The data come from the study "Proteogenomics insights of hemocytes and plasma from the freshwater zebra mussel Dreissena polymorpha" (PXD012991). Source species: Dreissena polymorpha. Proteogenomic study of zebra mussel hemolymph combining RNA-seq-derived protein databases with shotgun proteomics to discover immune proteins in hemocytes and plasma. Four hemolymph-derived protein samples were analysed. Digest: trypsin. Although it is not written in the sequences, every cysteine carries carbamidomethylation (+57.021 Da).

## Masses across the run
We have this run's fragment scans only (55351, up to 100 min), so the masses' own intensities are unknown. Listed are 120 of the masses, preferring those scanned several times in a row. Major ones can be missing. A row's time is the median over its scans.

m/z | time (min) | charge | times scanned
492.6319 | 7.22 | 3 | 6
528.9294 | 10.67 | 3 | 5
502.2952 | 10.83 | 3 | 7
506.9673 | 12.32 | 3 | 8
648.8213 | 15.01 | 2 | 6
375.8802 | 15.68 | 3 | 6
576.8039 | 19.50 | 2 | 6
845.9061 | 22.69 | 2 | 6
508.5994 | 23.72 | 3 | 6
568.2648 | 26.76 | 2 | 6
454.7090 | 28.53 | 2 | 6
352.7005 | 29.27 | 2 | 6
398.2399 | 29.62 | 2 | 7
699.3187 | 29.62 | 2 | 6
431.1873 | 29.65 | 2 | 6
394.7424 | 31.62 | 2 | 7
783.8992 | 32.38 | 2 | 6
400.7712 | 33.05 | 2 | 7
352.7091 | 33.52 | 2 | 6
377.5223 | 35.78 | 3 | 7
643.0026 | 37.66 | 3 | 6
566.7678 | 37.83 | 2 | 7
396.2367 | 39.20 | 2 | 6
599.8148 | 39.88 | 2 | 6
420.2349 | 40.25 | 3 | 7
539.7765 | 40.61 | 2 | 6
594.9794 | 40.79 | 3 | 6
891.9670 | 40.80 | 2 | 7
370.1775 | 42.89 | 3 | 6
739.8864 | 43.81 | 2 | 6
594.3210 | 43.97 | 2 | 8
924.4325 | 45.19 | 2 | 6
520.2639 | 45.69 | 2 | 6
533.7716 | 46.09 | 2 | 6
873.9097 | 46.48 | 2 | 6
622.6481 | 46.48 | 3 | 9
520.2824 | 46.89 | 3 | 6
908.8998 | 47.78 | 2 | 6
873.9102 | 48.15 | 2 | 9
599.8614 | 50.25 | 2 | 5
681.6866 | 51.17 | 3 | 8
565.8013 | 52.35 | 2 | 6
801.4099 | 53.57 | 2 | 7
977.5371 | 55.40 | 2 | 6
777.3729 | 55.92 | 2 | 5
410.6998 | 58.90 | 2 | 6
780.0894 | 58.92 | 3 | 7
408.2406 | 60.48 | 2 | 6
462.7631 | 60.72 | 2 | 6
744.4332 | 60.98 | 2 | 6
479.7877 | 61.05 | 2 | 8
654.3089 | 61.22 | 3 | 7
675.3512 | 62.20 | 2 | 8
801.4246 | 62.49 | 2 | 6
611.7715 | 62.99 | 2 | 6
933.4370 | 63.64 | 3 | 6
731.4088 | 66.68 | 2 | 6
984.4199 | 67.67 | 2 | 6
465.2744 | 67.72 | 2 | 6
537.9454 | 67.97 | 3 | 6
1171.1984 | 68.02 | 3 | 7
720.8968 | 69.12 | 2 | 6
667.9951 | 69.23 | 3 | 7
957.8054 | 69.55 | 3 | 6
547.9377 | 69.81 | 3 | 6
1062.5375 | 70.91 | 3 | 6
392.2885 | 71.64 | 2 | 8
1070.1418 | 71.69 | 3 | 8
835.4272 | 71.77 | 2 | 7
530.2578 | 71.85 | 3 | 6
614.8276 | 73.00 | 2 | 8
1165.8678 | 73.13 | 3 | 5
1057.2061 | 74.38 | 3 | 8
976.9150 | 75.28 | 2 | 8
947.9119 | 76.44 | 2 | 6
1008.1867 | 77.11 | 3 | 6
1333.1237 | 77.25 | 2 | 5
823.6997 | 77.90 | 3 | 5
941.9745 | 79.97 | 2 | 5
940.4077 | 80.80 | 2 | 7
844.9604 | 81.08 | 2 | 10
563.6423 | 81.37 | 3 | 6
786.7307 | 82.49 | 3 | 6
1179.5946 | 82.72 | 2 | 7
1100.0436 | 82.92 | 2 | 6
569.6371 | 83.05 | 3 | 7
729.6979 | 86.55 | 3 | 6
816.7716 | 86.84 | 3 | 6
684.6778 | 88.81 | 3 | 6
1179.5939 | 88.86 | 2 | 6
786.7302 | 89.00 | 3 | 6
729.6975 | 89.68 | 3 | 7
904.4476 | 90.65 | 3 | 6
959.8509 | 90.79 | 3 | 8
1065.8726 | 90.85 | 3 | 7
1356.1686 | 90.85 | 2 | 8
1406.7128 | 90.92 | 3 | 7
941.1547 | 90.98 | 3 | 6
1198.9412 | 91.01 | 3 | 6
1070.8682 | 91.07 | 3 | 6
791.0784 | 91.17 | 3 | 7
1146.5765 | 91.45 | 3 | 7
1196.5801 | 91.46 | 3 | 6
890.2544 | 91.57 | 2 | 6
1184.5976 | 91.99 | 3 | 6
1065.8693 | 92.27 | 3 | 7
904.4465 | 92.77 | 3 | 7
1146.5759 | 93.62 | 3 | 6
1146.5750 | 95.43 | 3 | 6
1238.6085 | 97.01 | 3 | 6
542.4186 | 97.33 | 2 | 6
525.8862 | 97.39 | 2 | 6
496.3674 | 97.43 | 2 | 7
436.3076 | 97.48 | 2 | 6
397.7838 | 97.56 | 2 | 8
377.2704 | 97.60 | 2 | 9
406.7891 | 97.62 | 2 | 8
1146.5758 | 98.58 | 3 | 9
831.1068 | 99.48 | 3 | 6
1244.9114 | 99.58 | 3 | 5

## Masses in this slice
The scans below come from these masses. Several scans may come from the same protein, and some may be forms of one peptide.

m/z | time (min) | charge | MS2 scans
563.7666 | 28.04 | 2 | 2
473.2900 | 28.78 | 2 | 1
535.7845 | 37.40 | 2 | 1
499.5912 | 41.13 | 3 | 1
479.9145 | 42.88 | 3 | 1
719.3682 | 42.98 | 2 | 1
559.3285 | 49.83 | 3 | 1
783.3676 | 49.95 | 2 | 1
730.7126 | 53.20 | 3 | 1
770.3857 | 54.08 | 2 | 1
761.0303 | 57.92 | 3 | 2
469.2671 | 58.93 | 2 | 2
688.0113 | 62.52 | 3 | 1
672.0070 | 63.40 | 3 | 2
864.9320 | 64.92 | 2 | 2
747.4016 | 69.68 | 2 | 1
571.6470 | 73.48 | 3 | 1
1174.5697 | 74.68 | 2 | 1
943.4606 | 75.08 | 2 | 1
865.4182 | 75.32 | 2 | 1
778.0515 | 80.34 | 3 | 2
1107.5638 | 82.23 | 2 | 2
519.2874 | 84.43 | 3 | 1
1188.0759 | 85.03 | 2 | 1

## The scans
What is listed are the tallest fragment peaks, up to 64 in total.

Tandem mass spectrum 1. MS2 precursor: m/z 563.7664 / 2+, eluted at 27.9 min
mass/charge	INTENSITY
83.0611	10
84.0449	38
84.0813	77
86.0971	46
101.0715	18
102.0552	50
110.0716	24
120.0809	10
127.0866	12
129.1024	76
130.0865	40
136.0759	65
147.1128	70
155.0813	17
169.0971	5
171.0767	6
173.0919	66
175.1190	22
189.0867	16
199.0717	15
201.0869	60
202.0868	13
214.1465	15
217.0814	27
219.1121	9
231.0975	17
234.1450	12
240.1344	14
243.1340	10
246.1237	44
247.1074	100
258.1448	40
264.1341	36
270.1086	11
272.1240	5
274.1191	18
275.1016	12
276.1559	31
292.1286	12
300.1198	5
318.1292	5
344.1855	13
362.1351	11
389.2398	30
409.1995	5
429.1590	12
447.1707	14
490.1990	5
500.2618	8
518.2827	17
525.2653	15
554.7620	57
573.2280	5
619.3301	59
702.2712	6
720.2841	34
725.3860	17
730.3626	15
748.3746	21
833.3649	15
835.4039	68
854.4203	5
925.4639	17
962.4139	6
Marked peaks: E-H2O immonium at 84.0449, K-NH3 immonium at 84.0813, L/I immonium at 86.0971, a(1) at 101.0715, E immonium at 102.0552, y(1)-H2O at 129.1024, y(1)-NH3 at 130.0865, Y immonium at 136.0759, y(1) at 147.1128, int(SE-CO) at 189.0867, int(SE-H2O) at 199.0717, int(SE) at 217.0814, int(ET) at 231.0975, int(EL) at 243.1340, y(2)-H2O at 258.1448, a(2) at 264.1341, b(2)-H2O at 274.1191, b(2)-NH3 at 275.1016, y(2) at 276.1559, b(2) at 292.1286, int(SET-H2O) at 300.1198, int(SET) at 318.1292, b(3)-NH3 at 362.1351, y(3) at 389.2398, y(7)-H2O²⁺ at 409.1995, int(SETE) at 447.1707, b(4)-H2O at 490.1990, y(4) at 518.2827, parent-H2O²⁺ at 554.7620, y(5) at 619.3301, b(6)-H2O at 720.2841, y(6)-H2O at 730.3626, y(6) at 748.3746, b(7)-H2O at 833.3649, y(7) at 835.4039, b(8)-H2O at 962.4139
Candidates:
* QYSETELEK, confident

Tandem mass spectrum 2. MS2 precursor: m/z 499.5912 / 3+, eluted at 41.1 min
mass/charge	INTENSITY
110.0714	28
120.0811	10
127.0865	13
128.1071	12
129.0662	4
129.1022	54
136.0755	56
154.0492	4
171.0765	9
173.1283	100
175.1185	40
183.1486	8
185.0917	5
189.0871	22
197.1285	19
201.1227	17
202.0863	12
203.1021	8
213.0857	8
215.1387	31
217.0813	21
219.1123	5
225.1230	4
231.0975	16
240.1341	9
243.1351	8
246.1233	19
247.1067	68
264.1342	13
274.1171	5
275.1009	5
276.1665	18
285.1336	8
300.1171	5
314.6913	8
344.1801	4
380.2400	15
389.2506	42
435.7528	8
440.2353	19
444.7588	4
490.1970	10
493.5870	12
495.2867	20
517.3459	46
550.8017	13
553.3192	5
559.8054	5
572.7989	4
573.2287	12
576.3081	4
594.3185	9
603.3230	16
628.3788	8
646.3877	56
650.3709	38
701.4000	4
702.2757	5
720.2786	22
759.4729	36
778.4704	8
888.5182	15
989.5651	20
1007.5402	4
Against scan 1, this peptide measures about 370.23 Da heavier. Shifted by that mass: scan 1's y(1) to 517.3459 (y(4) here), y(2) to 646.3877 (y(5) here), y(3) to 759.4729 (y(6) here), y(4) to 888.5182 (y(7) here), y(5) to 989.5651 (y(8) here).
Marked peaks: Y immonium at 136.0755, y(1) at 175.1185, int(SE-CO) at 189.0871, int(IT-H2O) at 197.1285, int(ET-CO) at 203.1021, int(ET-H2O) at 213.0857, int(IT) at 215.1387, int(SE) at 217.0813, int(EL-H2O) at 225.1230, int(ET) at 231.0975, int(EL) at 243.1351, a(2) at 264.1342, b(2)-H2O at 274.1171, b(2)-NH3 at 275.1009, y(2) at 276.1665, y(5)-H2O²⁺ at 314.6913, int(TEL) at 344.1801, y(6)²⁺ at 380.2400, y(3) at 389.2506, y(7)-H2O²⁺ at 435.7528, y(7)²⁺ at 444.7588, b(4)-H2O at 490.1970, parent-H2O³⁺ at 493.5870, y(8)²⁺ at 495.2867, y(4) at 517.3459, y(9)-H2O²⁺ at 550.8017, y(9)²⁺ at 559.8054, y(10)-H2O²⁺ at 594.3185, y(10)²⁺ at 603.3230, y(5)-H2O at 628.3788, y(5) at 646.3877, b(6)-H2O at 720.2786, y(6) at 759.4729, y(7) at 888.5182, y(8) at 989.5651
Candidates:
* QYSETELEKITR, confident

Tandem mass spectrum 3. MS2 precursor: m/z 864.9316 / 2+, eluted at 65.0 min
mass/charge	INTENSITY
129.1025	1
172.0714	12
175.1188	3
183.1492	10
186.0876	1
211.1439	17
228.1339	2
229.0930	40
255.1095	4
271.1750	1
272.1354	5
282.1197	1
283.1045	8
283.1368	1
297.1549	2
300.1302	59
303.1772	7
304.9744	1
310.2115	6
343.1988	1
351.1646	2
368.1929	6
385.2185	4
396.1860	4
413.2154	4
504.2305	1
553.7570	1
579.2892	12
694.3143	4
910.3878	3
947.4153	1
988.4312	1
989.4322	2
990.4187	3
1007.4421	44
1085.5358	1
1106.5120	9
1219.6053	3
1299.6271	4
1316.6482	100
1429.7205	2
Marked peaks: b(2) at 172.0714, y(1) at 175.1188, int(IP-CO) at 183.1492, int(GGA) at 186.0876, int(IP) at 211.1439, b(3) at 229.0930, a(4) at 272.1354, b(4)-H2O at 282.1197, b(4)-NH3 at 283.1045, b(4) at 300.1302, y(2) at 303.1772, int(PIV) at 310.2115, a(5) at 385.2185, b(5)-NH3 at 396.1860, b(5) at 413.2154, y(9)²⁺ at 553.7570, y(4) at 579.2892, y(5) at 694.3143, y(7) at 910.3878, y(8)-H2O at 989.4322, y(8)-NH3 at 990.4187, y(8) at 1007.4421, y(9) at 1106.5120, y(10) at 1219.6053, y(11)-NH3 at 1299.6271, y(11) at 1316.6482, y(12) at 1429.7205
Candidates:
* NGGAIPIVPSEDFEQR, confident

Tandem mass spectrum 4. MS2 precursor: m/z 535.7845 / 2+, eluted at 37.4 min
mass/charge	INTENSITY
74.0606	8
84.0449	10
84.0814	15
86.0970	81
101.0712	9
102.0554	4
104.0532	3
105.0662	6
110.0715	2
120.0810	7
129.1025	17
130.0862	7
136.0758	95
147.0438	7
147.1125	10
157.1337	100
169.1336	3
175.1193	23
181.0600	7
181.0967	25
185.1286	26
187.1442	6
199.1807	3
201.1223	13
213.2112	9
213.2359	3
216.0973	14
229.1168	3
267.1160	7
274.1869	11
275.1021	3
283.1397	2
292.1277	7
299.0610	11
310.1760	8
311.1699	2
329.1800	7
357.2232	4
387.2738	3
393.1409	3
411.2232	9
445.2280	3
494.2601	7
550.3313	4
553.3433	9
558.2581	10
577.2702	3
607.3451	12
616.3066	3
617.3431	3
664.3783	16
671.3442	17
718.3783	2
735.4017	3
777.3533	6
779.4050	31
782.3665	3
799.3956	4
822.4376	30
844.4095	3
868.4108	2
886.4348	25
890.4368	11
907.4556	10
Marked peaks: T immonium at 74.0606, Q-NH3 immonium at 84.0449, K-NH3 immonium at 84.0814, L/I immonium at 86.0970, Q immonium at 101.0712, M immonium at 104.0532, y(1)-H2O at 129.1025, y(1)-NH3 at 130.0862, Y immonium at 136.0758, y(1) at 147.1125, a(2) at 157.1337, b(2) at 185.1286, int(LS) at 201.1223, int(SQ) at 216.0973, y(2) at 310.1760, int(LSQ-H2O) at 311.1699, int(LSQ) at 329.1800, y(3) at 411.2232, y(4)-CH4SO at 494.2601, y(4) at 558.2581, y(5)-CH4SO at 607.3451, y(5) at 671.3442, y(6)-CH4SO at 735.4017, y(6) at 799.3956, y(7)-CH4SO at 822.4376, y(7) at 886.4348
Candidates:
* ALSQLM(+15.99)TYK, probable
Looks chimeric with: YQDNYIVR (2+), giving y(1) at 175.1193, y(2) at 274.1869, b(2) at 292.1277, y(3) at 387.2738, y(4) at 550.3313, y(5) at 664.3783, y(6) at 779.4050

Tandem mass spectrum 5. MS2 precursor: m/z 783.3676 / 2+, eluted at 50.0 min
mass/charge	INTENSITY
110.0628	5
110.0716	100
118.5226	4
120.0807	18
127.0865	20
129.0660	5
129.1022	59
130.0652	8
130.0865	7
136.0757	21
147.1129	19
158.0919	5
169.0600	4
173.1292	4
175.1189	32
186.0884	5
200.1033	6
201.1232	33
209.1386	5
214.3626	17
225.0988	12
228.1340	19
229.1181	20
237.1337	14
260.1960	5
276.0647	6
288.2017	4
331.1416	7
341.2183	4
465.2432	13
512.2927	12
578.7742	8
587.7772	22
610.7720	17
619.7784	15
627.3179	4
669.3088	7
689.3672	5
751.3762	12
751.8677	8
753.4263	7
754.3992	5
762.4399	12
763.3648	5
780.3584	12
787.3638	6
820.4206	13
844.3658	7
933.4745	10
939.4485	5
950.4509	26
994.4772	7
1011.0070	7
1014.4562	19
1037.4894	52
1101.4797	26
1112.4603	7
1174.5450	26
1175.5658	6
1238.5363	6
Marked peaks: H immonium at 110.0716, Y immonium at 136.0757, y(1)-NH3 at 158.0919, y(1) at 175.1189, a(2) at 201.1232, b(2) at 229.1181, b(4) at 465.2432, y(10)-CH4SO²⁺ at 587.7772, y(10)-H2O²⁺ at 610.7720, y(10)²⁺ at 619.7784, y(11)²⁺ at 669.3088, y(6) at 844.3658, y(8)-CH4SO at 950.4509, y(8) at 1014.4562, y(9)-CH4SO at 1037.4894, y(9) at 1101.4797, y(10)-CH4SO at 1174.5450, y(10) at 1238.5363
Candidates:
* DIVHSGLEYTM(+15.99)ER, confident

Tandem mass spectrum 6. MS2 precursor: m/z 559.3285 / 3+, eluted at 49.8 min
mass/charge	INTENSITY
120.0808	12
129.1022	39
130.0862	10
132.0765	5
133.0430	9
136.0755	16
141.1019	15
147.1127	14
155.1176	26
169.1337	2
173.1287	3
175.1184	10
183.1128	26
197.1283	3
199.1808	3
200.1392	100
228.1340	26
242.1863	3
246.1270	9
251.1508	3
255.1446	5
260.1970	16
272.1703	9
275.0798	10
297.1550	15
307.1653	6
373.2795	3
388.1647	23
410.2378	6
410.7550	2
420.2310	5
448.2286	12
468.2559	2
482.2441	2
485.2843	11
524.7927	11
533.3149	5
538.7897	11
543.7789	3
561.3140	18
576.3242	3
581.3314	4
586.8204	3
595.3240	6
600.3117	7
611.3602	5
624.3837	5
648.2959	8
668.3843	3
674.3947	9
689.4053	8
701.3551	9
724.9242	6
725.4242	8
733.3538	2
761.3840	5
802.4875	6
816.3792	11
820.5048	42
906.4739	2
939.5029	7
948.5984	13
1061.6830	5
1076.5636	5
Marked peaks: y(1)-H2O at 129.1022, y(1)-NH3 at 130.0862, C(cam) immonium at 133.0430, y(1) at 147.1127, a(2) at 200.1392, b(2) at 228.1340, y(2)-H2O at 242.1863, y(2) at 260.1970, y(3) at 373.2795, int(LNC) at 388.1647, y(7)²⁺ at 410.7550, int(PVNH) at 448.2286, b(8)-H2O²⁺ at 468.2559, int(PVNHI) at 561.3140, y(10)²⁺ at 611.3602, y(5) at 624.3837, y(11)²⁺ at 668.3843, int(PVNHII) at 674.3947, y(12)²⁺ at 724.9242, y(12)²⁺+i at 725.4242, y(7) at 820.5048, y(8) at 948.5984, y(9) at 1061.6830
Candidates:
* NILNCIKPVNHIIK, confident

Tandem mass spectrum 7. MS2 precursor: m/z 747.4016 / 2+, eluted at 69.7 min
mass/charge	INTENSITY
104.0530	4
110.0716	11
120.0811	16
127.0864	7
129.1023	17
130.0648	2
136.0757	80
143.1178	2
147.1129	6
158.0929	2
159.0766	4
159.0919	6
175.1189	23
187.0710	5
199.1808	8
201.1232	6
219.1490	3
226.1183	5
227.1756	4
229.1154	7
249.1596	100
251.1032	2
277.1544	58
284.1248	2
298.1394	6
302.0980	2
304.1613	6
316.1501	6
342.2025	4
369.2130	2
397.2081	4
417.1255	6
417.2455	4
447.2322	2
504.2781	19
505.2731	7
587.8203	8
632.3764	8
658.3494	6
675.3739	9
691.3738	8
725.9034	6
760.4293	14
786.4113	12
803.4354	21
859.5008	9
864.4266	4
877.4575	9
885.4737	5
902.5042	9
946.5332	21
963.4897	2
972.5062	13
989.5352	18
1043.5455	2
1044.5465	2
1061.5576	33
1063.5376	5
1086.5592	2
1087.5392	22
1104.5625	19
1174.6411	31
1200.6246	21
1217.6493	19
Marked peaks: Y immonium at 136.0757, y(1)-NH3 at 158.0929, y(1) at 175.1189, int(LL-CO) at 199.1808, int(SL) at 201.1232, int(LL) at 227.1756, a(2) at 249.1596, b(2) at 277.1544, int(LDS-H2O) at 298.1394, y(2) at 304.1613, int(LDS) at 316.1501, int(LLD) at 342.2025, y(3) at 417.2455, y(4) at 504.2781, y(5)-NH3 at 658.3494, y(5) at 675.3739, y(6)-NH3 at 786.4113, y(6) at 803.4354, y(7)-NH3 at 885.4737, y(7) at 902.5042, b(8)-H2O at 972.5062, y(8) at 989.5352, y(9)-H2O at 1086.5592, y(9)-NH3 at 1087.5392, y(9) at 1104.5625, y(10)-NH3 at 1200.6246, y(10) at 1217.6493
Candidates:
* YLLDSVQK(+43.01)SLER, probable

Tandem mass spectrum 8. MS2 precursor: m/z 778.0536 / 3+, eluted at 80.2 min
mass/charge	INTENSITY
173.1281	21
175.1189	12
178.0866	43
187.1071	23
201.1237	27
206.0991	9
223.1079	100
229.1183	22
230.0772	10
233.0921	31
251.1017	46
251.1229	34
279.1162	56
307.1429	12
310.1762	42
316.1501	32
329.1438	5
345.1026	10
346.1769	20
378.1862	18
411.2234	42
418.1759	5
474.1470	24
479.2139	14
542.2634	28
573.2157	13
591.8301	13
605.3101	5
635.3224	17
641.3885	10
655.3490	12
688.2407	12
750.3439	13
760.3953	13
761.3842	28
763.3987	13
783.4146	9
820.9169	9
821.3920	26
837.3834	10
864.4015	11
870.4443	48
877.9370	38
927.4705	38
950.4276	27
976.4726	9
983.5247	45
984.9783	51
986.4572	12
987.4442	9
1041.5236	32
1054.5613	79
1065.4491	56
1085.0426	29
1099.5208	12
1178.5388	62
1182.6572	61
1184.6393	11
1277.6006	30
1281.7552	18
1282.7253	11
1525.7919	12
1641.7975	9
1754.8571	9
Marked peaks: int(SL-CO) at 173.1281, int(SL) at 201.1237, a(2) at 223.1079, int(LD) at 229.1183, int(ND) at 230.0772, b(2)-H2O at 233.0921, b(2) at 251.1017, y(2) at 310.1762, int(SLD) at 316.1501, int(DVN) at 329.1438, int(NDD) at 345.1026, b(3)-H2O at 346.1769, y(3) at 411.2234, int(NDDE) at 474.1470, b(4) at 479.2139, y(4) at 542.2634, y(10)²⁺ at 591.8301, y(5) at 655.3490, y(13)²⁺ at 763.3987, y(6) at 783.4146, y(14)²⁺ at 820.9169, y(7) at 870.4443, y(15)²⁺ at 877.9370, y(16)²⁺ at 927.4705, y(17)-NH3²⁺ at 976.4726, y(8) at 983.5247, y(17)²⁺ at 984.9783, y(18)²⁺ at 1041.5236, y(9) at 1054.5613, y(19)²⁺ at 1085.0426, y(10) at 1182.6572, y(13) at 1525.7919, y(15) at 1754.8571
Candidates:
* YSLDVNDDEVKALSQLMTYK, confident
Looks chimeric with: MFVLDEADEMLSR (2+), giving y(1) at 175.1189, b(2) at 279.1162, b(3) at 378.1862, y(5) at 635.3224, y(6) at 750.3439, y(8) at 950.4276, y(9) at 1065.4491, y(10) at 1178.5388, y(11) at 1277.6006

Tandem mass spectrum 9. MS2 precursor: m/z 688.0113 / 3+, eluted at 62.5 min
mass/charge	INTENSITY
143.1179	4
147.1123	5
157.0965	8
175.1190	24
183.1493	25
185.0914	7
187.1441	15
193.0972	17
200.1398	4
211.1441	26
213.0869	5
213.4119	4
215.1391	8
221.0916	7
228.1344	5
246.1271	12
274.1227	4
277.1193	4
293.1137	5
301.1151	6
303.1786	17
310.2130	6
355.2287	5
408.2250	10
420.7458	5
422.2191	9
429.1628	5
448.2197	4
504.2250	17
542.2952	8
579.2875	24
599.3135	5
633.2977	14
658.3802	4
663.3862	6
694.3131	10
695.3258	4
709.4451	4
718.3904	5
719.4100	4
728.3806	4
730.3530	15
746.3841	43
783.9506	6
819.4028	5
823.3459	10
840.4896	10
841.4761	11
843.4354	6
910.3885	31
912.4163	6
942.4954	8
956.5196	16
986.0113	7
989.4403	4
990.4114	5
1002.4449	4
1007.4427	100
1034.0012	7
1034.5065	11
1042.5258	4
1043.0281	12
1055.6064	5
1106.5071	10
Relative to scan 3, the neutral mass is about 333.16 Da heavier. Shared peaks include that scan's y(1), y(2), y(4), y(5), y(7), y(8) and y(9). Moved by the same mass: scan 3's b(4) to 633.2977 (b(7) here), b(5) to 746.3841 (b(8) here).
Marked peaks: int(PS-CO) at 157.0965, y(1) at 175.1190, int(IP-CO) at 183.1493, int(PS) at 185.0914, int(IP) at 211.1441, int(FE) at 277.1193, int(N(+0.98)GGA) at 301.1151, y(2) at 303.1786, int(PIV) at 310.2130, b(9)²⁺ at 422.2191, int(PSED) at 429.1628, b(4) at 448.2197, y(8)²⁺ at 504.2250, y(4) at 579.2875, b(7) at 633.2977, y(5) at 694.3131, a(8) at 718.3904, b(8)-H2O at 728.3806, b(8) at 746.3841, b(9) at 843.4354, y(7) at 910.3885, b(10) at 956.5196, y(8)-H2O at 989.4403, y(8)-NH3 at 990.4114, y(8) at 1007.4427, y(9) at 1106.5071
Candidates:
* FGKN(+0.98)GGAIPIVPSEDFEQR, probable

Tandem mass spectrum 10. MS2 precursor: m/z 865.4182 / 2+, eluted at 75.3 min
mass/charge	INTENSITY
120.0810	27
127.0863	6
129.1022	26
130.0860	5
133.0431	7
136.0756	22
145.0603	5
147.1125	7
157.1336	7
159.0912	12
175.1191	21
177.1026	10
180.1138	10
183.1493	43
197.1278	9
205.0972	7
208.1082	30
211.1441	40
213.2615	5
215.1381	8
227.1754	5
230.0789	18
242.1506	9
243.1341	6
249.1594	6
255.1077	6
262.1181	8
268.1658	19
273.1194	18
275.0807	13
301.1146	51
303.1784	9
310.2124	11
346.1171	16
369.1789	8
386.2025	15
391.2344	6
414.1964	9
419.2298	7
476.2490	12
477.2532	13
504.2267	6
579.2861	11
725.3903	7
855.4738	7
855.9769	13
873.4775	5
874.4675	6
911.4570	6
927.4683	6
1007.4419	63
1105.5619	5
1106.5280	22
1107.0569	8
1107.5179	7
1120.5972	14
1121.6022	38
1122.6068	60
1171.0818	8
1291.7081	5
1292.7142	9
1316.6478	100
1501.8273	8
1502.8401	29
Against scan 3, the neutral mass is about 0.97 Da heavier. The peaks in common include scan 3's y(1), y(2), y(4), y(8), y(9) and y(11). Shifted by that mass: scan 3's b(5) to 414.1964.
Marked peaks: F immonium at 120.0810, a(2) at 145.0603, y(1) at 175.1191, b(3) at 230.0789, int(GAI) at 242.1506, a(4) at 273.1194, b(4) at 301.1146, y(2) at 303.1784, int(PIV) at 310.2124, a(5) at 386.2025, b(5) at 414.1964, y(8)²⁺ at 504.2267, y(4) at 579.2861, y(8) at 1007.4419, y(9) at 1106.5280, y(11) at 1316.6478
Candidates:
* N(+0.98)GGAIPIVPSEDFEQR, probable

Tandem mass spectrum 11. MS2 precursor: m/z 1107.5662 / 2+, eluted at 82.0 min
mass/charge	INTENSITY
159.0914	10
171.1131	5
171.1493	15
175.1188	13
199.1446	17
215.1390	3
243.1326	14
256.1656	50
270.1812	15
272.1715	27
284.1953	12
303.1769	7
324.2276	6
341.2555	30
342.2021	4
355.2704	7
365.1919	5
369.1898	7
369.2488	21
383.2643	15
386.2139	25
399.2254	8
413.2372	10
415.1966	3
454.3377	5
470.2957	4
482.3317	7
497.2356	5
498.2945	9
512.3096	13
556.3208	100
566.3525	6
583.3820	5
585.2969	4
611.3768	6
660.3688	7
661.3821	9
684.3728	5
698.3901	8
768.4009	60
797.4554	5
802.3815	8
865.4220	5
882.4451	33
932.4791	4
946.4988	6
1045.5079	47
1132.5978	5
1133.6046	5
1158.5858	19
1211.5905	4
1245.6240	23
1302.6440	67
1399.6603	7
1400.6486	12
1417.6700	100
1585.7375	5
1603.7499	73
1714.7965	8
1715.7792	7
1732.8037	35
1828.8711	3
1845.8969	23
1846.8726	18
Marked peaks: W immonium at 159.0914, int(GI) at 171.1131, a(2) at 171.1493, y(1) at 175.1188, b(2) at 199.1446, int(LE-CO) at 215.1390, int(LE) at 243.1326, b(3) at 256.1656, int(VGI) at 270.1812, y(2) at 272.1715, int(GIL) at 284.1953, a(4) at 341.2555, y(3)-NH3 at 369.1898, b(4) at 369.2488, int(VGIL) at 383.2643, y(3) at 386.2139, int(GILE) at 413.2372, a(5) at 454.3377, b(5) at 482.3317, int(PDGIN) at 497.2356, y(5) at 556.3208, a(6) at 583.3820, b(6) at 611.3768, y(7) at 768.4009, b(7) at 797.4554, y(14)²⁺ at 802.3815, y(8)-NH3 at 865.4220, y(8) at 882.4451, y(9) at 1045.5079, y(10) at 1158.5858, y(11) at 1245.6240, y(12) at 1302.6440, y(13)-H2O at 1399.6603, y(13)-NH3 at 1400.6486, y(13) at 1417.6700, y(14)-H2O at 1585.7375, y(14) at 1603.7499, y(15)-H2O at 1714.7965, y(15)-NH3 at 1715.7792, y(15) at 1732.8037
Candidates:
* VVGILEWN(+0.98)GSIYNPDGINPR, confident

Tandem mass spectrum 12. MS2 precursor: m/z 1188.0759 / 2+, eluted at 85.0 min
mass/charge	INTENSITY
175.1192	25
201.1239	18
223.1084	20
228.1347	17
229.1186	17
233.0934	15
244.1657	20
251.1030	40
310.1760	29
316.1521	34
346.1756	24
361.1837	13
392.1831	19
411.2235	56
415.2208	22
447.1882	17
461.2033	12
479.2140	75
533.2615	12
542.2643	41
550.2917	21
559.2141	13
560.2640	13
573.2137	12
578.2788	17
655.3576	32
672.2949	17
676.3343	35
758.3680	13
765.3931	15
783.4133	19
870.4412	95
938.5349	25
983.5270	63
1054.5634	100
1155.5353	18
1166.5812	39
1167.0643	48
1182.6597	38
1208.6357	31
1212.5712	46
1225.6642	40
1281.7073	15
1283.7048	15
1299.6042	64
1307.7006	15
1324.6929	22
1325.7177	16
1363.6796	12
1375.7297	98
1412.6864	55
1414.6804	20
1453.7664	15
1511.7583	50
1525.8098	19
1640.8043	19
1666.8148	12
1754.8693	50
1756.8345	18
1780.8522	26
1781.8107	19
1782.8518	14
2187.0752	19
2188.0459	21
Marked peaks: -
Candidates: unassigned

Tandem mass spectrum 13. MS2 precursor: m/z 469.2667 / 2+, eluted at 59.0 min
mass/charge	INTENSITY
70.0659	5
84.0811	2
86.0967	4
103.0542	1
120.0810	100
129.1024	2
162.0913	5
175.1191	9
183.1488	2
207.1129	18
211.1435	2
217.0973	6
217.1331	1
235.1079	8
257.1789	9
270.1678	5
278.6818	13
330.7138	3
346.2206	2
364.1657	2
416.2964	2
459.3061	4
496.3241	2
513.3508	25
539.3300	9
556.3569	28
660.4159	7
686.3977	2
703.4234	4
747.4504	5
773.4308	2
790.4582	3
Marked peaks: P immonium at 70.0659, L/I immonium at 86.0967, F immonium at 120.0810, y(1) at 175.1191, int(PI-CO) at 183.1488, a(2) at 207.1129, int(PI) at 211.1435, b(2)-H2O at 217.0973, b(2) at 235.1079, y(4)-NH3²⁺ at 270.1678, y(4)²⁺ at 278.6818, y(2) at 346.2206, b(3)-H2O at 364.1657, y(3) at 459.3061, y(4)-NH3 at 539.3300, y(4) at 556.3569, y(5)-NH3 at 686.3977, y(5) at 703.4234, y(6)-NH3 at 773.4308, y(6) at 790.4582
Candidates:
* FSFPIK(+43.01)R, probable

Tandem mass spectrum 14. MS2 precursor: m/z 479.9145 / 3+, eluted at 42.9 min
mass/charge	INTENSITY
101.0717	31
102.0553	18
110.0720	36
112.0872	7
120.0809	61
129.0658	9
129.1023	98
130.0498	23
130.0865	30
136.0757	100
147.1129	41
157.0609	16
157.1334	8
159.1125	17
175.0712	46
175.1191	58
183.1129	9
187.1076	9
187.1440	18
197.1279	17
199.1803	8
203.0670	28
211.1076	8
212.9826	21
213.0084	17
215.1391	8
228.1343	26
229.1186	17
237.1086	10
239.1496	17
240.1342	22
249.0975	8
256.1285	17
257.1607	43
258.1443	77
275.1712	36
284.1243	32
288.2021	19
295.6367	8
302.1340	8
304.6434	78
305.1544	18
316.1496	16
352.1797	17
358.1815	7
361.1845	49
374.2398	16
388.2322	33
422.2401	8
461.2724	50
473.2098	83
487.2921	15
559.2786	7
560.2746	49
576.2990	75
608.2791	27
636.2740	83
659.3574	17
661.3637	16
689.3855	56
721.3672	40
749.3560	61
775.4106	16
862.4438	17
Marked peaks: Q immonium at 101.0717, R-NH3 immonium at 112.0872, y(1)-H2O at 129.1023, y(1)-NH3 at 130.0865, Y immonium at 136.0757, y(1) at 147.1129, int(SV-CO) at 159.1125, a(2) at 175.0712, int(SV) at 187.1076, b(2) at 203.0670, int(VQ) at 228.1343, int(LD) at 229.1186, b(4)²⁺ at 237.1086, y(2)-H2O at 257.1607, y(2)-NH3 at 258.1443, y(2) at 275.1712, int(DSV-H2O) at 284.1243, int(DSV) at 302.1340, int(LDS) at 316.1496, int(SNR) at 358.1815, y(3) at 374.2398, y(4) at 461.2724, b(4) at 473.2098, y(5) at 576.2990, a(5) at 608.2791, b(5) at 636.2740, y(6) at 689.3855, a(6) at 721.3672, b(6) at 749.3560, b(7) at 862.4438
Candidates:
* DSNRYLLDSVQK, confident

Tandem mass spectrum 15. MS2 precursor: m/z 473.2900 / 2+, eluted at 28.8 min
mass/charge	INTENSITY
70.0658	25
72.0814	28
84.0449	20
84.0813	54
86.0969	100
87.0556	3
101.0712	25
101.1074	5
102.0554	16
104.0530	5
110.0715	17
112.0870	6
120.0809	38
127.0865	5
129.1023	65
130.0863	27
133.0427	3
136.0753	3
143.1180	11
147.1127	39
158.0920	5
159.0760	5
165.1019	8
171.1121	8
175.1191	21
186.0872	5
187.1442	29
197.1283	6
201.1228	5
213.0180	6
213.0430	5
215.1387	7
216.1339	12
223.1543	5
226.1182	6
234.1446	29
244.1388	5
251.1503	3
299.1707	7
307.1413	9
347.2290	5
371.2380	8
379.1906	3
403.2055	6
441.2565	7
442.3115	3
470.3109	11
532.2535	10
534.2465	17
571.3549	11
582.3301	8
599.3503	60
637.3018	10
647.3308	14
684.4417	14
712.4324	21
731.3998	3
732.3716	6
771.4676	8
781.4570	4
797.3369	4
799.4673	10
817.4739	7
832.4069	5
Marked peaks: V immonium at 72.0814, E-H2O immonium at 84.0449, K-NH3 immonium at 84.0813, L/I immonium at 86.0969, K immonium at 101.1074, E immonium at 102.0554, R-NH3 immonium at 112.0870, y(1)-H2O at 129.1023, y(1)-NH3 at 130.0863, y(1) at 147.1127, y(2)-H2O at 216.1339, y(2) at 234.1446, y(3) at 347.2290, b(3) at 371.2380, a(4) at 442.3115, b(4) at 470.3109, a(5) at 571.3549, b(5)-NH3 at 582.3301, b(5) at 599.3503, a(6) at 684.4417, b(6) at 712.4324, y(7)-H2O at 771.4676, b(7)-H2O at 781.4570, b(7) at 799.4673
Candidates:
* RLTVELSK, likely

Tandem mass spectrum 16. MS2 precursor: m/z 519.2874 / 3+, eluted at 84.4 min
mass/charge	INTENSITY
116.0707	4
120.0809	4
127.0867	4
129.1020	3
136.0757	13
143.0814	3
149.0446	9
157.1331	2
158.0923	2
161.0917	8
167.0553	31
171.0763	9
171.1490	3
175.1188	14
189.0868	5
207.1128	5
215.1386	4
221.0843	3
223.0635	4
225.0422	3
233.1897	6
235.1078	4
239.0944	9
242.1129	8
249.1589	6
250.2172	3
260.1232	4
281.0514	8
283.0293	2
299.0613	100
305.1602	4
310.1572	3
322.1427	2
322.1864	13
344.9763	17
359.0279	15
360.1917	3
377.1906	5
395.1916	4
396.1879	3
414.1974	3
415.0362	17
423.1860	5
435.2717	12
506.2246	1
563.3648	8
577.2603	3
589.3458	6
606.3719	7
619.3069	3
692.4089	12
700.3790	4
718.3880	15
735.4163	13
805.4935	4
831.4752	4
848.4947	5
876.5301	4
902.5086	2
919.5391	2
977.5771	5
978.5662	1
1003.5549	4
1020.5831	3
Marked peaks: F immonium at 120.0809, Y immonium at 136.0757, y(1)-NH3 at 158.0923, a(2) at 161.0917, b(2)-H2O at 171.0763, y(1) at 175.1188, b(2) at 189.0868, b(3)-H2O at 242.1129, b(3) at 260.1232, y(2)-NH3 at 305.1602, y(2) at 322.1864, a(4) at 395.1916, b(4) at 423.1860, y(3) at 435.2717, y(4)-NH3 at 589.3458, y(4) at 606.3719, b(6)-H2O at 619.3069, y(5)-NH3 at 718.3880, y(5) at 735.4163, y(6)-NH3 at 831.4752, y(6) at 848.4947, y(7)-NH3 at 902.5086, y(7) at 919.5391, y(8)-NH3 at 1003.5549, y(8) at 1020.5831
Candidates:
* TSAYITAIEK(+43.01)IFR, probable

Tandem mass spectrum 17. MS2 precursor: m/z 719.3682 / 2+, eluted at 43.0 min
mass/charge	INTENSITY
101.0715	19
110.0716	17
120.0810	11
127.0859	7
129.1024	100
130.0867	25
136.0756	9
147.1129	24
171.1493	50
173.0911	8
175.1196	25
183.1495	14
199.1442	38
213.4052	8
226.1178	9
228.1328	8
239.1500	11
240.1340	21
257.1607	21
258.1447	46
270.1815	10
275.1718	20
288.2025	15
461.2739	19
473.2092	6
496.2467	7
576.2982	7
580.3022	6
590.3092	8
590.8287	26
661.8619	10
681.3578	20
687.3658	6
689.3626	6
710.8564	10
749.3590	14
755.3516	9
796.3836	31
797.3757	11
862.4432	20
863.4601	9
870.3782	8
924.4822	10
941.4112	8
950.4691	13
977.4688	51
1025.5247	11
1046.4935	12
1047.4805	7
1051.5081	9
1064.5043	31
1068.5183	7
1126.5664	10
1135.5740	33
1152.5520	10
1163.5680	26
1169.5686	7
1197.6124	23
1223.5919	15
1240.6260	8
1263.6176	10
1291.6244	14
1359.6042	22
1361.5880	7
The same neutral mass as scan 14, in a different charge state and at about the same time. Shared peaks include that scan's b(4), b(6), b(7), y(1), y(2), y(4) and y(5).
Marked peaks: Q immonium at 101.0715, y(1)-H2O at 129.1024, y(1)-NH3 at 130.0867, Y immonium at 136.0756, y(1) at 147.1129, y(2)-H2O at 257.1607, y(2)-NH3 at 258.1447, y(2) at 275.1718, y(4) at 461.2739, b(4) at 473.2092, y(5) at 576.2982, y(11)²⁺ at 661.8619, parent-NH3²⁺ at 710.8564, b(6) at 749.3590, b(7) at 862.4432, b(8) at 977.4688, b(9)-H2O at 1046.4935, b(9)-NH3 at 1047.4805, b(9) at 1064.5043, a(10) at 1135.5740, b(10) at 1163.5680, b(11) at 1291.6244
Candidates:
* DSNRYLLDSVQK, confident

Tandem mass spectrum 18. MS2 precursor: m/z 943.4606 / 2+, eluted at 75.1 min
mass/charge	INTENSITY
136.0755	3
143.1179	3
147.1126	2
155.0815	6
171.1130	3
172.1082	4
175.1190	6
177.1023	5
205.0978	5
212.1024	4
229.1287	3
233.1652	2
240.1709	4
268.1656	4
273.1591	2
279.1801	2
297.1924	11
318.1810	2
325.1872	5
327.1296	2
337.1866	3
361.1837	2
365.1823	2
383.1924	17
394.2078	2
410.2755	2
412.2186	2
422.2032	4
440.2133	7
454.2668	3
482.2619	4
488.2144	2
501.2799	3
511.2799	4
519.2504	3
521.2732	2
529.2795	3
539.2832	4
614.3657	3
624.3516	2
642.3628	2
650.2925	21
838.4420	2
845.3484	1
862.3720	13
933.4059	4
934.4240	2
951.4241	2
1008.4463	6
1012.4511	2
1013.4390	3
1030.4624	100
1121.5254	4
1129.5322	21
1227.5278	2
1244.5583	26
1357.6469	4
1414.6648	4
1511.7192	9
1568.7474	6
Marked peaks: int(GP) at 155.0815, y(1) at 175.1190, a(2) at 177.1023, b(2) at 205.0978, int(GPG) at 212.1024, int(IGP) at 268.1656, b(3) at 318.1810, int(IGPG) at 325.1872, y(3) at 361.1837, int(PGID) at 383.1924, int(PGIDV) at 482.2619, a(6) at 501.2799, y(5) at 519.2504, b(6) at 529.2795, a(7) at 614.3657, b(7)-H2O at 624.3516, b(7) at 642.3628, y(6) at 650.2925, b(9)-H2O at 838.4420, y(8)-NH3 at 845.3484, y(8) at 862.3720, y(9) at 933.4059, y(10)-H2O at 1012.4511, y(10)-NH3 at 1013.4390, y(10) at 1030.4624, y(11) at 1129.5322, y(12)-NH3 at 1227.5278, y(12) at 1244.5583, y(13) at 1357.6469, y(14) at 1414.6648, y(15) at 1511.7192, y(16) at 1568.7474
Candidates:
* GFIGPGIDVPAPDMGTGER, confident
Looks chimeric with: AVMDAVVM(+15.99)ATENGSTTIIGGGDTATCAAK (3+), giving y(1) at 147.1126, b(2) at 171.1130, b(5) at 488.2144, y(10) at 951.4241, y(11) at 1008.4463, y(12) at 1121.5254

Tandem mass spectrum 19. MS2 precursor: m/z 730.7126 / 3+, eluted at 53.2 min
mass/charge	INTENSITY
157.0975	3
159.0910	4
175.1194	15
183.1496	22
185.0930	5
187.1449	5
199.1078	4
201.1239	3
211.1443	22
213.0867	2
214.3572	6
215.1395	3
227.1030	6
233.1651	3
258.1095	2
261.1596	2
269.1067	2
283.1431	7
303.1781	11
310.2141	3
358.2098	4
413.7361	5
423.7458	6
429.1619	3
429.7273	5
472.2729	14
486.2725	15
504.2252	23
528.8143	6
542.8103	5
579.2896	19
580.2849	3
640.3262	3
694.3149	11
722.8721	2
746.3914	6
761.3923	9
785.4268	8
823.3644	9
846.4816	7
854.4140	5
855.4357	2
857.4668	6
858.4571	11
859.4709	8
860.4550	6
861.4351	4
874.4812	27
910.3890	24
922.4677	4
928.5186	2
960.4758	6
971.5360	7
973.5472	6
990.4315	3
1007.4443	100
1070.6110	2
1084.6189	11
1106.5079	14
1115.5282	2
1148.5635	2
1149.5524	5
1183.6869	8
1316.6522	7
Relative to scan 9, the neutral mass is about 128.10 Da heavier. Shared peaks include that scan's y(1), y(2), y(4), y(5), y(7), y(8), y(8)²⁺ and y(9). Shifted by that mass, divided by the ion's charge: scan 9's b(7) to 761.3923 (b(8) here), b(8) to 874.4812 (b(9) here), b(9) to 971.5360 (b(10) here), b(9)²⁺ to 486.2725 (b(10)²⁺ here), b(10) to 1084.6189 (b(11) here).
Marked peaks: int(PS-CO) at 157.0975, y(1) at 175.1194, int(IP-CO) at 183.1496, int(PS) at 185.0930, int(IP) at 211.1443, int(EQ) at 258.1095, y(2) at 303.1781, int(PIV) at 310.2141, int(PSED) at 429.1619, b(10)²⁺ at 486.2725, y(8)²⁺ at 504.2252, b(11)²⁺ at 542.8103, y(4) at 579.2896, y(5) at 694.3149, b(8) at 761.3923, y(6) at 823.3644, a(9) at 846.4816, b(9) at 874.4812, y(7) at 910.3890, b(10) at 971.5360, y(8) at 1007.4443, b(11) at 1084.6189, y(9) at 1106.5079, b(12) at 1183.6869, y(11) at 1316.6522
Candidates:
* KFGKN(+0.98)GGAIPIVPSEDFEQR, likely

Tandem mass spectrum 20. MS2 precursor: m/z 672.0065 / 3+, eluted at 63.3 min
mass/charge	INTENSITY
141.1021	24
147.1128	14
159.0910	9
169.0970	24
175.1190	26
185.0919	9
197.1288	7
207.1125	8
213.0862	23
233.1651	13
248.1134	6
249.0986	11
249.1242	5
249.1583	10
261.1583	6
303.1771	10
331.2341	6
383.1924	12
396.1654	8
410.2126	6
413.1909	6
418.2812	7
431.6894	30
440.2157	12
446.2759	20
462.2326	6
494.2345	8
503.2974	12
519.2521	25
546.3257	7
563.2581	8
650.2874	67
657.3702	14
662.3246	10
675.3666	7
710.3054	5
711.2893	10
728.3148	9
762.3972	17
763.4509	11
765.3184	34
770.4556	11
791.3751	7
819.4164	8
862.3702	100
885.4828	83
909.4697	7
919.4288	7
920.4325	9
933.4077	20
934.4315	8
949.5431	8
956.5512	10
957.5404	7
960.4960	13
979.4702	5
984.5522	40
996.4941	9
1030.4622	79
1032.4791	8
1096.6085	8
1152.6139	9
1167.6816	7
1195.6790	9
Compared with scan 18, this peptide measures about 128.09 Da heavier. Shared peaks include that scan's y(1), y(5), y(6), y(8), y(9) and y(10). Shifted by that mass: that scan's b(3) to 446.2759 (b(4) here), b(6) to 657.3702 (b(7) here), b(7) to 770.4556 (b(8) here).
Marked peaks: b(2)-NH3 at 169.0970, y(1) at 175.1190, int(PD-CO) at 185.0919, int(VP) at 197.1288, int(PD) at 213.0862, int(FI-CO) at 233.1651, int(FI) at 261.1583, int(PGID) at 383.1924, a(4) at 418.2812, y(8)²⁺ at 431.6894, b(4) at 446.2759, y(4) at 462.2326, b(5) at 503.2974, y(5) at 519.2521, y(6) at 650.2874, b(7) at 657.3702, y(7) at 765.3184, b(8) at 770.4556, y(8) at 862.3702, b(9) at 885.4828, y(9) at 933.4077, a(10) at 956.5512, b(10) at 984.5522, y(10) at 1030.4622
Candidates:
* KGFIGPGIDVPAPDMGTGER, confident
Looks chimeric with: APIRPDIVSFVHFEMKK (3+), giving y(1) at 147.1128, b(7) at 763.4509, y(6) at 819.4164, b(9) at 949.5431, b(10) at 1096.6085, b(11) at 1195.6790

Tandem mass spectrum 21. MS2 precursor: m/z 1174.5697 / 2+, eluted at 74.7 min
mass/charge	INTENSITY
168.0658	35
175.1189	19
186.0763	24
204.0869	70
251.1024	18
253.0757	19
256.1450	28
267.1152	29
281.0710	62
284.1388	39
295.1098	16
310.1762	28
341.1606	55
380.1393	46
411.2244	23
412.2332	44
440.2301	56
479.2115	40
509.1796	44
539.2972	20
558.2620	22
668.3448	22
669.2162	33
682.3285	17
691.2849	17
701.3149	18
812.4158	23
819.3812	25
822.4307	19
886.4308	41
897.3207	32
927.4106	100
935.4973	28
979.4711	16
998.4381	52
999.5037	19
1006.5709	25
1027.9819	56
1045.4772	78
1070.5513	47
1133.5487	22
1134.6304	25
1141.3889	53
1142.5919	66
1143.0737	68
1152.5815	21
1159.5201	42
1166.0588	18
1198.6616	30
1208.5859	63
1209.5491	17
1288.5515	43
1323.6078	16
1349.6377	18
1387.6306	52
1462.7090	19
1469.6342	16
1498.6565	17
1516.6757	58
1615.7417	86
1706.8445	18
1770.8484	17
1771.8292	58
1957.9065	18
Against scan 8, the neutral mass is about 15.99 Da heavier. The peaks in common include scan 8's b(2), b(4), y(2) and y(3). Shifted by that mass: scan 8's y(4) to 558.2620, y(7) to 886.4308, y(8) to 999.5037, y(9) to 1070.5513, y(10) to 1198.6616.
Marked peaks: b(2) at 251.1024, y(2) at 310.1762, y(3) at 411.2244, b(4) at 479.2115, y(4) at 558.2620, y(7)-CH4SO at 822.4307, y(7) at 886.4308, y(8) at 999.5037, y(9) at 1070.5513, parent-NH3²⁺ at 1166.0588, y(10) at 1198.6616, b(12) at 1349.6377, b(13) at 1462.7090, y(15) at 1770.8484
Candidates:
* YSLDVNDDEVKALSQLM(+15.99)TYK, probable

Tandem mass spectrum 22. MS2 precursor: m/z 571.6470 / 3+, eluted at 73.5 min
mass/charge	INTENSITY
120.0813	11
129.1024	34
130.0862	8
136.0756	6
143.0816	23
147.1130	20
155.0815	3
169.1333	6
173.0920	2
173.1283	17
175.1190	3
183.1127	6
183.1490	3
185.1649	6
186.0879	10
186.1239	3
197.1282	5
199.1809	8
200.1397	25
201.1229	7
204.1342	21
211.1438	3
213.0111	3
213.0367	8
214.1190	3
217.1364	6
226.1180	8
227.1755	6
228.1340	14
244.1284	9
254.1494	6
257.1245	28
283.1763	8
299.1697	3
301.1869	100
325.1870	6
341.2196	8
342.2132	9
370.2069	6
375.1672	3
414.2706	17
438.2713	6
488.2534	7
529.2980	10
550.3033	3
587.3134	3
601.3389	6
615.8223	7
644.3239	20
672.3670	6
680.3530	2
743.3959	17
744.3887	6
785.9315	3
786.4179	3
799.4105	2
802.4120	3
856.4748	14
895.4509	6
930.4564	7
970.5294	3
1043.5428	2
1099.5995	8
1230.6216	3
Marked peaks: y(1)-H2O at 129.1024, y(1)-NH3 at 130.0862, b(2) at 143.0816, y(1) at 147.1130, int(PG) at 155.0815, int(LP-CO) at 183.1490, int(AN) at 186.0879, y(2)-H2O at 186.1239, int(LL-CO) at 199.1809, int(NL-CO) at 200.1397, y(2) at 204.1342, int(LP) at 211.1438, int(LL) at 227.1755, int(NL) at 228.1340, int(N(+0.98)K) at 244.1284, b(3) at 257.1245, y(3)-H2O at 283.1763, int(ANL) at 299.1697, y(3) at 301.1869, int(NLL) at 341.2196, a(4) at 342.2132, b(4) at 370.2069, int(MN(+0.98)K) at 375.1672, y(4) at 414.2706, int(LMN(+0.98)K) at 488.2534, y(5) at 529.2980, y(10)²⁺ at 550.3033, y(11)²⁺ at 615.8223, y(6) at 644.3239, y(12)²⁺ at 672.3670, y(7) at 743.3959, y(14)²⁺ at 785.9315, y(8) at 856.4748, b(9) at 970.5294, y(10) at 1099.5995
Candidates:
* AANLLMN(+0.98)KLVDDLPGK, confident

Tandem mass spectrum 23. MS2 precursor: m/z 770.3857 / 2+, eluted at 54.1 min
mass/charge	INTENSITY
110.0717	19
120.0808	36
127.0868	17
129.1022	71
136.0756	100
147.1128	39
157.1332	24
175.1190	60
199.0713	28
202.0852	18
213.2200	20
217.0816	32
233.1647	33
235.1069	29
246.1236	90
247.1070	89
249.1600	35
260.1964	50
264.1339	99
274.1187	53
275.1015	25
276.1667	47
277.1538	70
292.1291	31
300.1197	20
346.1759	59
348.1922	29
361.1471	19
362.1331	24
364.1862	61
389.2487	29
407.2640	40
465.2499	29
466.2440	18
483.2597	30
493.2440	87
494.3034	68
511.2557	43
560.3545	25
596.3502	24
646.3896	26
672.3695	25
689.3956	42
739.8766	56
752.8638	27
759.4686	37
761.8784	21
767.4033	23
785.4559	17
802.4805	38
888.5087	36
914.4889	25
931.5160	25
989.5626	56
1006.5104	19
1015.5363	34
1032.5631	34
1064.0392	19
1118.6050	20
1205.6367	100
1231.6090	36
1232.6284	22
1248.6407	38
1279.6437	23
Compared with scan 2, this peptide measures about 43.01 Da heavier. Recurring here: scan 2's y(1), y(2) and y(3). Moved by the same mass: scan 2's y(4) to 560.3545, y(5) to 689.3956, y(6) to 802.4805, y(7) to 931.5160, y(8) to 1032.5631.
Marked peaks: Y immonium at 136.0756, y(1) at 175.1190, a(2) at 264.1339, b(2)-H2O at 274.1187, b(2)-NH3 at 275.1015, y(2) at 276.1667, b(2) at 292.1291, b(3)-H2O at 361.1471, b(3)-NH3 at 362.1331, y(3) at 389.2487, y(4) at 560.3545, y(5)-NH3 at 672.3695, y(5) at 689.3956, parent-NH3²⁺ at 761.8784, y(6)-NH3 at 785.4559, y(6) at 802.4805, y(7)-NH3 at 914.4889, y(7) at 931.5160, y(8)-NH3 at 1015.5363, y(8) at 1032.5631, y(10)-NH3 at 1231.6090, y(10) at 1248.6407
Candidates:
* QYSETELEK(+43.01)ITR, probable

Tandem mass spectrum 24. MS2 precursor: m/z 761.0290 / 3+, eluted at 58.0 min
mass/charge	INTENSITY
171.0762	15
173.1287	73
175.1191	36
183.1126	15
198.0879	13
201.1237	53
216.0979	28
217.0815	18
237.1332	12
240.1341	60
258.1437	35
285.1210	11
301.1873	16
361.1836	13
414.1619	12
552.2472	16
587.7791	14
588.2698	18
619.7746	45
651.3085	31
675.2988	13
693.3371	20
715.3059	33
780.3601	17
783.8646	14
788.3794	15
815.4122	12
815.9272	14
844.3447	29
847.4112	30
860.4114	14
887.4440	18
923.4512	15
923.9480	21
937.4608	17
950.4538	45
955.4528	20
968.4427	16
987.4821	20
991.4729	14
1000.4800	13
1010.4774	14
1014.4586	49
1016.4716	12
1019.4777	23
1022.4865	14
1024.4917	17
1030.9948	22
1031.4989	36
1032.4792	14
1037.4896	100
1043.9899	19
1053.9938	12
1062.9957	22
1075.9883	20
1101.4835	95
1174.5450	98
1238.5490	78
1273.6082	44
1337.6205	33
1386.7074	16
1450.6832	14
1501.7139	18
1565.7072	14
Marked peaks: y(1) at 175.1191, int(SGA-H2O) at 198.0879, int(SGA) at 216.0979, int(SGL-H2O) at 240.1341, int(SGL) at 258.1437, y(6)-NH3²⁺ at 414.1619, y(4) at 552.2472, y(10)-CH4SO²⁺ at 587.7791, b(6) at 588.2698, y(10)²⁺ at 619.7746, y(5)-CH4SO at 651.3085, y(5) at 715.3059, y(14)-CH4SO²⁺ at 815.4122, y(6) at 844.3447, y(14)²⁺ at 847.4112, y(16)-CH4SO²⁺ at 923.4512, y(16)-CH4SO²⁺+i at 923.9480, y(8)-CH4SO at 950.4538, y(16)²⁺ at 955.4528, y(18)-CH4SO²⁺ at 987.4821, y(18)-H2O²⁺ at 1010.4774, y(8) at 1014.4586, y(18)²⁺ at 1019.4777, y(19)-CH4SO²⁺ at 1030.9948, y(19)-CH4SO²⁺+i at 1031.4989, y(9)-CH4SO at 1037.4896, b(19)²⁺ at 1053.9938, y(19)²⁺ at 1062.9957, y(9) at 1101.4835, y(10)-CH4SO at 1174.5450, y(10) at 1238.5490, y(11)-CH4SO at 1273.6082, y(11) at 1337.6205, y(12)-CH4SO at 1386.7074, y(12) at 1450.6832, y(13) at 1565.7072
Candidates:
* (+43.01)-ISGASEKDIVHSGLEYTM(+15.99)ER, possible
* ISGASEK(+43.01)DIVHSGLEYTM(+15.99)ER, unlikely
The peaks do not settle the modification site.

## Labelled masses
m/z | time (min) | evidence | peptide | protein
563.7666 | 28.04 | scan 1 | QYSETELEK | glutamate dehydrogenase [NAD(P)(+)] (A0A9D4LPJ0)
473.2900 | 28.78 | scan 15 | RLTVELSK (uncertain) | glutamate dehydrogenase [NAD(P)(+)] (A0A9D4LPJ0), if the peptide is right
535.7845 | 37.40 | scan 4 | ALSQLM(+15.99)TYK | glutamate dehydrogenase [NAD(P)(+)] (A0A9D4LPJ0)
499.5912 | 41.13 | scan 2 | QYSETELEKITR | glutamate dehydrogenase [NAD(P)(+)] (A0A9D4LPJ0)
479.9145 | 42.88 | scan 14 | DSNRYLLDSVQK | glutamate dehydrogenase [NAD(P)(+)] (A0A9D4LPJ0)
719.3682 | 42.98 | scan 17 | DSNRYLLDSVQK | glutamate dehydrogenase [NAD(P)(+)] (A0A9D4LPJ0)
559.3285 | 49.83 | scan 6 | NILNCIKPVNHIIK | glutamate dehydrogenase [NAD(P)(+)] (A0A9D4LPJ0)
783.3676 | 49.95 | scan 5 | DIVHSGLEYTM(+15.99)ER | glutamate dehydrogenase [NAD(P)(+)] (A0A9D4LPJ0)
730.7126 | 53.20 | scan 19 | KFGKN(+0.98)GGAIPIVPSEDFEQR (uncertain) | glutamate dehydrogenase [NAD(P)(+)] (A0A9D4LPJ0), if the peptide is right
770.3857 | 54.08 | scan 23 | QYSETELEK(+43.01)ITR | glutamate dehydrogenase [NAD(P)(+)] (A0A9D4LPJ0)
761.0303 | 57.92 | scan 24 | (+43.01)-ISGASEKDIVHSGLEYTM(+15.99)ER (only a guess) | glutamate dehydrogenase [NAD(P)(+)] (A0A9D4LPJ0), if the peptide is right
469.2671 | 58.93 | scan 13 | FSFPIK(+43.01)R | glutamate dehydrogenase [NAD(P)(+)] (A0A9D4LPJ0)
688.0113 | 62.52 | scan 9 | FGKN(+0.98)GGAIPIVPSEDFEQR | glutamate dehydrogenase [NAD(P)(+)] (A0A9D4LPJ0)
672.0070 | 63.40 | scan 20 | KGFIGPGIDVPAPDMGTGER | glutamate dehydrogenase [NAD(P)(+)] (A0A9D4LPJ0)
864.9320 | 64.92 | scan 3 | NGGAIPIVPSEDFEQR | glutamate dehydrogenase [NAD(P)(+)] (A0A9D4LPJ0)
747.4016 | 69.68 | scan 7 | YLLDSVQK(+43.01)SLER | glutamate dehydrogenase [NAD(P)(+)] (A0A9D4LPJ0)
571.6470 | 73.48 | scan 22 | AANLLMN(+0.98)KLVDDLPGK | glutamate dehydrogenase [NAD(P)(+)] (A0A9D4LPJ0)
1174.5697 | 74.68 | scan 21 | YSLDVNDDEVKALSQLM(+15.99)TYK | glutamate dehydrogenase [NAD(P)(+)] (A0A9D4LPJ0)
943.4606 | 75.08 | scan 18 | GFIGPGIDVPAPDMGTGER | glutamate dehydrogenase [NAD(P)(+)] (A0A9D4LPJ0)
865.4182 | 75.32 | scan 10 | N(+0.98)GGAIPIVPSEDFEQR | glutamate dehydrogenase [NAD(P)(+)] (A0A9D4LPJ0)
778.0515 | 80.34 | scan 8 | YSLDVNDDEVKALSQLMTYK | glutamate dehydrogenase [NAD(P)(+)] (A0A9D4LPJ0)
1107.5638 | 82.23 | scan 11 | VVGILEWN(+0.98)GSIYNPDGINPR | glutamate dehydrogenase [NAD(P)(+)] (A0A9D4LPJ0)
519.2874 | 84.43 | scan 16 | TSAYITAIEK(+43.01)IFR | glutamate dehydrogenase [NAD(P)(+)] (A0A9D4LPJ0)
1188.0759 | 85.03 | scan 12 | unassigned | -

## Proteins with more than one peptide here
- Scans 1, 2, 3, 4, 5, 6, 7, 8, 9, 10, 11, 13, 14, 16, 17, 18, 20, 21, 22 and 23: 16 peptides of glutamate dehydrogenase [NAD(P)(+)] (DPMN_024306, A0A9D4LPJ0). These scans cover residues 62-77, 89-109, 137-156, 177-188, 197-216, 312-331, 446-461, 463-481, 489-501 and 521-533 of its 543 residues. Scans 15, 19 and 24 may belong here too.